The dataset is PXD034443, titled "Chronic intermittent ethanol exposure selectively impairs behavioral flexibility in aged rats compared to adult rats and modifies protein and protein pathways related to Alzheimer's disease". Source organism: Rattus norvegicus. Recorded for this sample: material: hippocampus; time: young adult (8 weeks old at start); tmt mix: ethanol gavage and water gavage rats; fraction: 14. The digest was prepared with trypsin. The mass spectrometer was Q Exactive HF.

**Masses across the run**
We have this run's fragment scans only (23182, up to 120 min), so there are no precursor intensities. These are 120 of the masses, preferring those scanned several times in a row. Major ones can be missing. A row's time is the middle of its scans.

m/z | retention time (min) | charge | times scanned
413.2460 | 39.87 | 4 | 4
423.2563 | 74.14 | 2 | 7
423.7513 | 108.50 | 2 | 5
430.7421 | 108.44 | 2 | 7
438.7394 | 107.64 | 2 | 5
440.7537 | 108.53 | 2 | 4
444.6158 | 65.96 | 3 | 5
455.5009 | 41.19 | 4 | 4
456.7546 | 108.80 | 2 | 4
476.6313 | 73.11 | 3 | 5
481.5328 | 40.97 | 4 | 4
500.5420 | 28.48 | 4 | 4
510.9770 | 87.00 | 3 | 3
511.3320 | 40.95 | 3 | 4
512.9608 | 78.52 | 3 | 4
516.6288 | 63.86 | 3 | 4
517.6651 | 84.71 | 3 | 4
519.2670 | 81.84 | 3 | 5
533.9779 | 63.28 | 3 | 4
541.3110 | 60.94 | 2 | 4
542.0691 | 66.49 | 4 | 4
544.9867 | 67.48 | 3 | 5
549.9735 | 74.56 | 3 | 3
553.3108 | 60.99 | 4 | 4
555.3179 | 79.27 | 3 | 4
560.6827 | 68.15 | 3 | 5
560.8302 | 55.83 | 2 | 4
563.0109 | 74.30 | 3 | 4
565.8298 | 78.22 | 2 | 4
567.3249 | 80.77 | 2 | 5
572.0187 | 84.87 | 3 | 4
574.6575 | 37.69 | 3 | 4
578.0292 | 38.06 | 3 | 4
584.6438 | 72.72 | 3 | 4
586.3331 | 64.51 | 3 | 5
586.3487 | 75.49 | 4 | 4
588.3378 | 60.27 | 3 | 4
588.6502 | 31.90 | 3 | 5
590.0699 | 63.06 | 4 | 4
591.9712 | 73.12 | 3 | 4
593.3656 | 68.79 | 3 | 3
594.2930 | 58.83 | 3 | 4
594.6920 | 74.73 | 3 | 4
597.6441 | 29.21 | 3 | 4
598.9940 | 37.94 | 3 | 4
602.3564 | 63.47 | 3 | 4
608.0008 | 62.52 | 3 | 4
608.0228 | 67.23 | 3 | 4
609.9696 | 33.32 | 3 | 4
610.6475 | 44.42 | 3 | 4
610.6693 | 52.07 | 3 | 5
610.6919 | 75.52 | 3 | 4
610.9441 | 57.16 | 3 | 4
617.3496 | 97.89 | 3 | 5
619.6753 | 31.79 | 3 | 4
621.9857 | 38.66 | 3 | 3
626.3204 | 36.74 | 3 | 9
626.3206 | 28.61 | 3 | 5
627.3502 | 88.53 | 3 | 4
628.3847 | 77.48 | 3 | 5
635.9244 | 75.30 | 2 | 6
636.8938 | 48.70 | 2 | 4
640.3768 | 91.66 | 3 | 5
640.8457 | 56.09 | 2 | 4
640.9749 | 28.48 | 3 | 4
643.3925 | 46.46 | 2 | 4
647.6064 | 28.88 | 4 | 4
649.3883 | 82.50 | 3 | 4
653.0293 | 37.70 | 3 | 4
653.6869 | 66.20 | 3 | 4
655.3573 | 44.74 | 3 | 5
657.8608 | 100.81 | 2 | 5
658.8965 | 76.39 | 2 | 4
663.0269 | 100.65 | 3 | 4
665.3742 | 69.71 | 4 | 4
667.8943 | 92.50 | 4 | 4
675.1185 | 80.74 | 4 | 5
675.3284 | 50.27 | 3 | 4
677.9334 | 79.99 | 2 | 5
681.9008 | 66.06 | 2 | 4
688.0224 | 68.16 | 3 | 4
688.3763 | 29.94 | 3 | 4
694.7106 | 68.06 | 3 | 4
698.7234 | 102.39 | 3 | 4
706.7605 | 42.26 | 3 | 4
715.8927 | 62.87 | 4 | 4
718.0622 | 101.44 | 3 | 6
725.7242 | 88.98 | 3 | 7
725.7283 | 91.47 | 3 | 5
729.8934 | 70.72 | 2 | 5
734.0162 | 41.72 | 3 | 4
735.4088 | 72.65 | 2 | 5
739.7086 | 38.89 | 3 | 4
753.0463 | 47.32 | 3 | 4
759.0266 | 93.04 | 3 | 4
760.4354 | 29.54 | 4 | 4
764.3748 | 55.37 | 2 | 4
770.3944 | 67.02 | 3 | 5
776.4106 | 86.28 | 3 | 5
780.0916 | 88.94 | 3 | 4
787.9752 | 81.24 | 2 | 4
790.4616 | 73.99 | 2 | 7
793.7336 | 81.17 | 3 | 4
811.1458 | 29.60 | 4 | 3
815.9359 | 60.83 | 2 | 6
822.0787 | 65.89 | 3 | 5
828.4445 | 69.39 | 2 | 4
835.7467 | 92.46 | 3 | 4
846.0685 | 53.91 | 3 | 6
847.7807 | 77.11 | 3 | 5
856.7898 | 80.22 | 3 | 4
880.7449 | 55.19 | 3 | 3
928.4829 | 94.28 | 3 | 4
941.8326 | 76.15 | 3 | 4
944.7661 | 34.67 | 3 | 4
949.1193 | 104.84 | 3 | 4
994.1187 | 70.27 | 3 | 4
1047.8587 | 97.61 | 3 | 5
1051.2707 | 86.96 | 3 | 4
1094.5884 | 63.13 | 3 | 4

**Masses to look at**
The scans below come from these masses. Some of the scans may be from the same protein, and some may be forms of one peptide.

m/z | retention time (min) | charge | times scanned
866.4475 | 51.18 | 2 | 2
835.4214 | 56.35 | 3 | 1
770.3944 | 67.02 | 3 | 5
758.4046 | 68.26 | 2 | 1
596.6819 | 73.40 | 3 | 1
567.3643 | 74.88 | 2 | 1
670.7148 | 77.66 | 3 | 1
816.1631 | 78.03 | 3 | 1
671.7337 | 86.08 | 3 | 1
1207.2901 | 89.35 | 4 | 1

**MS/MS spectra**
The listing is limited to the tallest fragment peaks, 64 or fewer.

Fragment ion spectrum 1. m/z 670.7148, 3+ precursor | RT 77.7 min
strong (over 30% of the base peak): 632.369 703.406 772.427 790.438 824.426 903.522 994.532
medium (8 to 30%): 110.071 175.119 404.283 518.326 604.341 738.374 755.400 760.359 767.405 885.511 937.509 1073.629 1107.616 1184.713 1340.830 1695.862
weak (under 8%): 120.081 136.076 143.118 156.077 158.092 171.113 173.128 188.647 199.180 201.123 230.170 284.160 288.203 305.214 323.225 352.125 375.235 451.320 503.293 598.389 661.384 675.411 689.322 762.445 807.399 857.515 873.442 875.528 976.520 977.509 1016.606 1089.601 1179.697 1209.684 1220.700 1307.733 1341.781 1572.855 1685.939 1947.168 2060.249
ID: [TMTpro]-VNNASLIGLGYTQSLR
How sure: secure
From: Non-selective voltage-gated ion channel VDAC3 (Vdac3, Q9R1Z0)
Assignments: 136.076 -> immonium Y, 143.118 -> int. IG-28, 158.092 -> y1-17, 171.113 -> int. IG, 173.128 -> int. SL-28, 175.119 -> y1, 201.123 -> int. SL, 288.203 -> y2, 305.214 -> cleaved tag, 375.235 -> y3, 404.283 -> b1, 503.293 -> y4, 518.326 -> b2, 604.341 -> y5, 632.369 -> b3, 675.411 -> a4, 703.406 -> b4, 762.445 -> a5, 767.405 -> y6, 772.427 -> b5-18, 790.438 -> b5, 807.399 -> y7-17, 824.426 -> y7, 875.528 -> a6, 885.511 -> b6-18, 903.522 -> b6, 937.509 -> y8, 976.520 -> y9-18, 977.509 -> y9-17, 994.532 -> y9, 1016.606 -> b7, 1073.629 -> b8, 1089.601 -> y10-18, 1107.616 -> y10, 1220.700 -> y11, 1307.733 -> y12

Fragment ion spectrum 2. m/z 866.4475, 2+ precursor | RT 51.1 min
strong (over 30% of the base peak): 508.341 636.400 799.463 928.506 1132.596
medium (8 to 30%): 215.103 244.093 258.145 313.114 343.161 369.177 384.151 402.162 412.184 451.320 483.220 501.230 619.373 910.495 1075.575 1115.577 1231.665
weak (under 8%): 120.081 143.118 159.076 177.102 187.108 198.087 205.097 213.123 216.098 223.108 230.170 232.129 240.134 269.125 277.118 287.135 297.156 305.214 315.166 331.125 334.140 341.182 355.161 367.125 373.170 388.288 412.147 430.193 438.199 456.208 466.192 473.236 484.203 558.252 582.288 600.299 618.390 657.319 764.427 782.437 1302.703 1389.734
ID: VDQSAVGFEYQGK[TMTpro]
How sure: secure
From: Src substrate cortactin (Cttn, Q66HL2)
Assignments: 120.081 -> immonium F, 159.076 -> int. SA, 177.102 -> int. GF-28, 187.108 -> a2, 198.087 -> int. QS-18, 205.097 -> int. GF, 215.103 -> b2, 216.098 -> int. QS, 240.134 -> int. SAV-18, 244.093 -> int. DQ, 258.145 -> int. SAV, 269.125 -> int. QSA-18, 277.118 -> int. FE, 287.135 -> int. QSA, 305.214 -> cleaved tag, 313.114 -> int. DQS-18, 315.166 -> a3, 331.125 -> int. DQS, 334.140 -> int. GFE, 343.161 -> b3, 402.162 -> int. DQSA, 412.184 -> b4-18, 430.193 -> b4, 451.320 -> y1, 473.236 -> a5, 483.220 -> b5-18, 484.203 -> b5-17, 501.230 -> b5, 508.341 -> y2, 582.288 -> b6-18, 600.299 -> b6, 618.390 -> y3-18, 619.373 -> y3-17, 636.400 -> y3, 657.319 -> b7, 782.437 -> y4-17, 799.463 -> y4, 910.495 -> y5-18, 928.506 -> y5, 1075.575 -> y6, 1115.577 -> y7-17, 1132.596 -> y7, 1231.665 -> y8, 1302.703 -> y9, 1389.734 -> y10

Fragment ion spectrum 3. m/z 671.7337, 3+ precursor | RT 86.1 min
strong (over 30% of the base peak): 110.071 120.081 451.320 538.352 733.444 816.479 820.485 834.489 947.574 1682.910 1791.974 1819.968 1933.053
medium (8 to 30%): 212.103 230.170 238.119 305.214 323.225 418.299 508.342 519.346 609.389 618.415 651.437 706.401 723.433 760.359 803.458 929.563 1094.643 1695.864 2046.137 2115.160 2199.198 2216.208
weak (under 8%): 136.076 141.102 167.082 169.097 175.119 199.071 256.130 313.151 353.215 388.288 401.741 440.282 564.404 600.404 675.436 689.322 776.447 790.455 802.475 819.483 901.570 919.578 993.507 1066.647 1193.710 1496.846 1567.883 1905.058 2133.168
ID: [TMTpro]-LTVDTIFVPNTGK[TMTpro]
How sure: secure
From: Non-selective voltage-gated ion channel VDAC3 (Vdac3, Q9R1Z0)
Assignments: 120.081 -> immonium F, 212.103 -> int. PN, 305.214 -> cleaved tag, 313.151 -> int. PNT, 353.215 -> y4-18^2+, 401.741 -> y5-18^2+, 418.299 -> b1, 451.320 -> y1, 508.342 -> y2, 519.346 -> b2, 600.404 -> b3-18, 609.389 -> y3, 618.415 -> b3, 706.401 -> y4-17, 723.433 -> y4, 733.444 -> b4, 802.475 -> y5-18, 803.458 -> y5-17, 816.479 -> b5-18, 820.485 -> y5, 834.489 -> b5, 919.578 -> a6, 929.563 -> b6-18, 947.574 -> b6, 1066.647 -> a7, 1094.643 -> b7, 1193.710 -> b8

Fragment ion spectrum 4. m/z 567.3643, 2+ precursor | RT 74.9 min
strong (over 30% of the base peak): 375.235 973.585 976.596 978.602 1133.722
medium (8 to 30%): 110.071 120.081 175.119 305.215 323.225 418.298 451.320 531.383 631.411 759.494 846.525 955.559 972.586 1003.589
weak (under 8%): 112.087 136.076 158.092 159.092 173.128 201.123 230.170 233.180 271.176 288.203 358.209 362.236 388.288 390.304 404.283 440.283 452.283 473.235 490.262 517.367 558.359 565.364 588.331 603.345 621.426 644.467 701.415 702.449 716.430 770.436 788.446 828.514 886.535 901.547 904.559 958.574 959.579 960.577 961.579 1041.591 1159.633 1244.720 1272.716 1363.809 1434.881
ID: [TMTpro]-LLIDSLR
How sure: probable
Could also be: [TMTpro]-IILDSIR (outside chance)
These differ only by I and L, which have the same mass.
From: Alpha-1,6-mannosyl-glycoprotein 2-beta-N-acetylglucosaminyltransferase (Mgat2, Q09326)
Assignments for the first candidate: 112.087 -> immonium R-17, 158.092 -> y1-17, 175.119 -> y1, 271.176 -> y2-17, 288.203 -> y2, 305.215 -> cleaved tag, 358.209 -> y3-17, 375.235 -> y3, 390.304 -> a1, 418.298 -> b1, 473.235 -> y4-17, 490.262 -> y4, 531.383 -> b2, 558.359 -> prec-18^2+, 603.345 -> y5, 644.467 -> b3, 716.430 -> y6, 759.494 -> b4, 828.514 -> b5-18, 846.525 -> b5, 1133.722 -> prec

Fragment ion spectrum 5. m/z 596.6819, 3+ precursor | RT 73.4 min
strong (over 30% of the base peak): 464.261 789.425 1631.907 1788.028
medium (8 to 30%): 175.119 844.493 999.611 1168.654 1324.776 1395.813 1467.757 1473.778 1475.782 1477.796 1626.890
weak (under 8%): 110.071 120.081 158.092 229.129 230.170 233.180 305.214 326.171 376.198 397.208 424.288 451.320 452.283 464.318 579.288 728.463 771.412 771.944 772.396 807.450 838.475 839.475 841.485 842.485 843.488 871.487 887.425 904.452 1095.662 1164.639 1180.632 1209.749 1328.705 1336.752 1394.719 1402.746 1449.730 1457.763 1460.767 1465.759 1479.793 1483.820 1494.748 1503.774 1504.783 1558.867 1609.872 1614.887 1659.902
ID: [TMTpro]-FK[TMTpro]DPLDAFAR
How sure: secure
From: ArfGAP with dual PH domains 1 (Adap1, A0A8I5ZRW6)
Assignments: 120.081 -> immonium F, 158.092 -> y1-17, 175.119 -> y1, 229.129 -> y2-17, 305.214 -> cleaved tag, 326.171 -> int. DPL, 376.198 -> y3-17, 397.208 -> int. PLDA, 424.288 -> a1, 452.283 -> b1, 464.261 -> y4, 579.288 -> y5, 771.412 -> y7-18, 771.944 -> b8^2+, 772.396 -> y7-17, 789.425 -> y7, 887.425 -> y8-17, 904.452 -> y8, 999.611 -> b3, 1209.749 -> b5, 1324.776 -> b6, 1336.752 -> y9, 1395.813 -> b7, 1788.028 -> prec

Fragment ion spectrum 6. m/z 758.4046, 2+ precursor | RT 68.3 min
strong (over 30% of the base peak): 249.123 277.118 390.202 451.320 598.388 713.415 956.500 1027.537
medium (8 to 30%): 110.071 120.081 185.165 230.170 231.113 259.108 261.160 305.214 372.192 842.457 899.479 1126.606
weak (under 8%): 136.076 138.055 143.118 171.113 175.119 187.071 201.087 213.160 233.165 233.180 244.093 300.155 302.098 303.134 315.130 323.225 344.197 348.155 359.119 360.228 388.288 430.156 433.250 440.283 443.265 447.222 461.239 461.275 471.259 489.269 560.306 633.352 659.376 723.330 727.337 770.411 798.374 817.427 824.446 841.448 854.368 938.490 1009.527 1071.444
ID: EFLVAGGEDFK[TMTpro]
How sure: secure
From: Serine-threonine kinase receptor-associated protein (Strap, Q5XIG8)
Assignments: 120.081 -> immonium F, 143.118 -> int. VA-28, 171.113 -> int. VA, 185.165 -> int. LV-28, 187.071 -> int. GE, 213.160 -> int. LV, 233.165 -> int. FL-28, 244.093 -> int. GGE, 249.123 -> a2, 259.108 -> b2-18, 261.160 -> int. FL, 277.118 -> b2, 302.098 -> int. GED, 305.214 -> cleaved tag, 315.130 -> int. AGGE, 359.119 -> int. GGED, 360.228 -> int. FLV, 372.192 -> b3-18, 390.202 -> b3, 451.320 -> y1, 461.275 -> a4, 471.259 -> b4-18, 489.269 -> b4, 560.306 -> b5, 598.388 -> y2, 713.415 -> y3, 824.446 -> y4-18, 842.457 -> y4, 899.479 -> y5, 938.490 -> y6-18, 956.500 -> y6, 1009.527 -> y7-18, 1027.537 -> y7, 1126.606 -> y8

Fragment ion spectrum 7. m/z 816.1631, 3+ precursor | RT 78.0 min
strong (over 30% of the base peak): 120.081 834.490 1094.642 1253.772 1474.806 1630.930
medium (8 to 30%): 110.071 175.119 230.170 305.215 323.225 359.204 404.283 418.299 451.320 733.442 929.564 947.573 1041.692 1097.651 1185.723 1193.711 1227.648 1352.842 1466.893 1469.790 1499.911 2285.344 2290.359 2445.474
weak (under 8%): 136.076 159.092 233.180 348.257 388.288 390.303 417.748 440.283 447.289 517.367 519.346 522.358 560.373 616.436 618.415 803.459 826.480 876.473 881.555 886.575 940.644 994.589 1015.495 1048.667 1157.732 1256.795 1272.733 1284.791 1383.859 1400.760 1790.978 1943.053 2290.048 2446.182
Compared with scan 3, this peptide measures about 433.29 Da heavier. The peaks in common include that scan's b2, b3, b4, b5, b6, b7, b8 and y1. Shifted by that mass: scan 3's y5 to 1253.772 (y6 here).
ID: [TMTpro]-LTVDTIFVPN[Deamidated]TGK[TMTpro]K[TMTpro]
How sure: secure
From: Non-selective voltage-gated ion channel VDAC3 (Vdac3, Q9R1Z0)
Assignments: 120.081 -> immonium F, 305.215 -> cleaved tag, 390.303 -> a1, 418.299 -> b1, 451.320 -> y1, 519.346 -> b2, 618.415 -> b3, 733.442 -> b4, 803.459 -> int. PN[Deamidated]TGK[TMTpro], 834.490 -> b5, 929.564 -> b6-18, 940.644 -> y3, 947.573 -> b6, 1041.692 -> y4, 1094.642 -> b7, 1193.711 -> b8, 1253.772 -> y6, 1352.842 -> y7, 1499.911 -> y8

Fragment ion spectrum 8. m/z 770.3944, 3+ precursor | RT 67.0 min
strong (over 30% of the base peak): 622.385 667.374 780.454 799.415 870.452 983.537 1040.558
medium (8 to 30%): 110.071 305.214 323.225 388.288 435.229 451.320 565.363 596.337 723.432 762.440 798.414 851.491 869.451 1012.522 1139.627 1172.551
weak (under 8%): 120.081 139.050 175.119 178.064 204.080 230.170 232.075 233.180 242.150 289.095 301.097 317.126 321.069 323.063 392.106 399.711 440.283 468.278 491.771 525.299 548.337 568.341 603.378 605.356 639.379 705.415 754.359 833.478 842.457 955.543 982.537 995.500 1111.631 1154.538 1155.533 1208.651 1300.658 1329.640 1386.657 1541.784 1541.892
ID: [TMTpro]-YGAAMALGVC[Carbamidomethyl]C[Carbamidomethyl]AGTGNK[TMTpro]
How sure: secure
From: 26S proteasome non-ATPase regulatory subunit 1 (Psmd1, O88761)
Assignments: 204.080 -> int. C[Carbamidomethyl]A-28, 232.075 -> int. C[Carbamidomethyl]A, 242.150 -> int. ALG, 289.095 -> int. C[Carbamidomethyl]AG, 305.214 -> cleaved tag, 317.126 -> int. GVC[Carbamidomethyl], 321.069 -> int. C[Carbamidomethyl]C[Carbamidomethyl], 392.106 -> int. C[Carbamidomethyl]C[Carbamidomethyl]A, 440.283 -> a1, 451.320 -> y1, 468.278 -> b1, 525.299 -> b2, 548.337 -> y2-17, 565.363 -> y2, 568.341 -> a3, 596.337 -> b3, 605.356 -> y3-17, 622.385 -> y3, 639.379 -> a4, 667.374 -> b4, 705.415 -> y4-18, 723.432 -> y4, 762.440 -> y5-18, 780.454 -> y5, 798.414 -> b5, 833.478 -> y6-18, 851.491 -> y6, 869.451 -> b6, 982.537 -> b7

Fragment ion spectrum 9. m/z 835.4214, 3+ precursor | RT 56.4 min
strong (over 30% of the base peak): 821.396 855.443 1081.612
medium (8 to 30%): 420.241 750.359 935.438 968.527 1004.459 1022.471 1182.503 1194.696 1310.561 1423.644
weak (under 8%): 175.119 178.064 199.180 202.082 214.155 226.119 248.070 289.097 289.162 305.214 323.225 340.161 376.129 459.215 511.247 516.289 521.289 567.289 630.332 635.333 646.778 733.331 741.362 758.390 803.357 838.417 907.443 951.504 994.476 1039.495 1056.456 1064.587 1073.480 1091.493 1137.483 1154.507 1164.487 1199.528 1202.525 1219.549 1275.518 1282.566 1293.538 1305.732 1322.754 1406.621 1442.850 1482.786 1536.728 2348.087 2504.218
ID: [TMTpro]-N[Deamidated]TNDANSC[Carbamidomethyl]QIIIPQNQVNR
How sure: secure
From: Rab GDP dissociation inhibitor alpha (Gdi1, P50398) (or a close relative)
Assignments: 175.119 -> y1, 202.082 -> int. NS, 226.119 -> int. PQ, 248.070 -> int. SC[Carbamidomethyl], 289.097 -> int. C[Carbamidomethyl]Q, 289.162 -> y2, 305.214 -> cleaved tag, 340.161 -> int. PQN, 376.129 -> int. SC[Carbamidomethyl]Q, 420.241 -> b1, 516.289 -> y4, 521.289 -> b2, 567.289 -> int. PQNQV, 630.332 -> y5, 635.333 -> b3, 733.331 -> b4-17, 741.362 -> y6-17, 750.359 -> b4, 758.390 -> y6, 821.396 -> b5, 838.417 -> y7-17, 855.443 -> y7, 907.443 -> a6, 935.438 -> b6, 951.504 -> y8-17, 968.527 -> y8, 994.476 -> a7, 1004.459 -> b7-18, 1022.471 -> b7, 1064.587 -> y9-17, 1081.612 -> y9, 1154.507 -> a8, 1164.487 -> b8-18, 1182.503 -> b8, 1194.696 -> y10, 1282.566 -> a9, 1293.538 -> b9-17, 1305.732 -> y11-17, 1310.561 -> b9, 1322.754 -> y11, 1406.621 -> b10-17, 1423.644 -> b10, 1482.786 -> y12, 1536.728 -> b11

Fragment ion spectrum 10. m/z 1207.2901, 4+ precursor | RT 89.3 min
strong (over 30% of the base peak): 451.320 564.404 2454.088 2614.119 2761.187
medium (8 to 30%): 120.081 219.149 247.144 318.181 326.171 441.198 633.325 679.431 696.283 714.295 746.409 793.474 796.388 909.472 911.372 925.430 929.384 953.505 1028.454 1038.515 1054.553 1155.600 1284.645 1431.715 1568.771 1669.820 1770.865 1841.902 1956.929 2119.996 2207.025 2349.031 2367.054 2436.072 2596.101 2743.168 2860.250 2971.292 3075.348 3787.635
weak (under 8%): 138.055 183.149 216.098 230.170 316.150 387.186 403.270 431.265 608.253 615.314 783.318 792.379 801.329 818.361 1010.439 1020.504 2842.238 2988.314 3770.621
ID: FVAISDLYEPIDDGSESQVFC[Carbamidomethyl]SC[Carbamidomethyl]SYDATTHFETTC[Carbamidomethyl]NDIK[TMTpro]
How sure: secure
From: Rab GDP dissociation inhibitor alpha (Gdi1, P50398)
Assignments: 120.081 -> immonium F, 216.098 -> int. SQ, 219.149 -> a2, 247.144 -> b2, 316.150 -> int. ISD, 318.181 -> b3, 326.171 -> int. PID, 387.186 -> int. AISD, 403.270 -> a4, 431.265 -> b4, 441.198 -> int. PIDD, 451.320 -> y1, 564.404 -> y2, 615.314 -> b6-18, 633.325 -> b6, 679.431 -> y3, 746.409 -> b7, 793.474 -> y4, 909.472 -> b8, 953.505 -> y5, 1020.504 -> b9-18, 1038.515 -> b9, 1054.553 -> y6, 1155.600 -> y7, 1284.645 -> y8, 1431.715 -> y9, 1568.771 -> y10, 1669.820 -> y11, 1770.865 -> y12, 1841.902 -> y13, 1956.929 -> y14, 2119.996 -> y15, 2207.025 -> y16, 2349.031 -> y17-18, 2367.054 -> y17, 2436.072 -> y18-18, 2454.088 -> y18, 2596.101 -> y19-18, 2614.119 -> y19, 2743.168 -> y20-18, 2761.187 -> y20, 2842.238 -> y21-18, 2860.250 -> y21, 2971.292 -> y22-17, 2988.314 -> y22, 3075.348 -> y23, 3770.621 -> y30-18

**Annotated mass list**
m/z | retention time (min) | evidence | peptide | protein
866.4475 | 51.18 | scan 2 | VDQSAVGFEYQGK[TMTpro] | Cttn
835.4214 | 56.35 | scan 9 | [TMTpro]-N[Deamidated]TNDANSC[Carbamidomethyl]QIIIPQNQVNR | Gdi1 (or a close relative)
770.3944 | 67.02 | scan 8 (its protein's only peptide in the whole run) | [TMTpro]-YGAAMALGVC[Carbamidomethyl]C[Carbamidomethyl]AGTGNK[TMTpro] | Psmd1 (rests on one peptide)
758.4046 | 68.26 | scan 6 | EFLVAGGEDFK[TMTpro] | Strap
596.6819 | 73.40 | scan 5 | [TMTpro]-FK[TMTpro]DPLDAFAR | Adap1
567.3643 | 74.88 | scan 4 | [TMTpro]-LLIDSLR | Mgat2
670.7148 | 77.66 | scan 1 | [TMTpro]-VNNASLIGLGYTQSLR | Vdac3
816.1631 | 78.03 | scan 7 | [TMTpro]-LTVDTIFVPN[Deamidated]TGK[TMTpro]K[TMTpro] | Vdac3
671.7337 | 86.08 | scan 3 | [TMTpro]-LTVDTIFVPNTGK[TMTpro] | Vdac3
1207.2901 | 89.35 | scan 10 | FVAISDLYEPIDDGSESQVFC[Carbamidomethyl]SC[Carbamidomethyl]SYDATTHFETTC[Carbamidomethyl]NDIK[TMTpro] | Gdi1

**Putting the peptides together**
- Scans 1, 3 and 7: 3 peptides of Non-selective voltage-gated ion channel VDAC3 (Vdac3, Q9R1Z0). These scans cover residues 97-110 and 237-252 of its 283 residues.
- Scans 9 and 10: 2 peptides of Rab GDP dissociation inhibitor alpha (Gdi1, P50398). These scans cover residues 310-328 and 380-418 of its 447 residues. 1 of the peptides could also come from a close relative.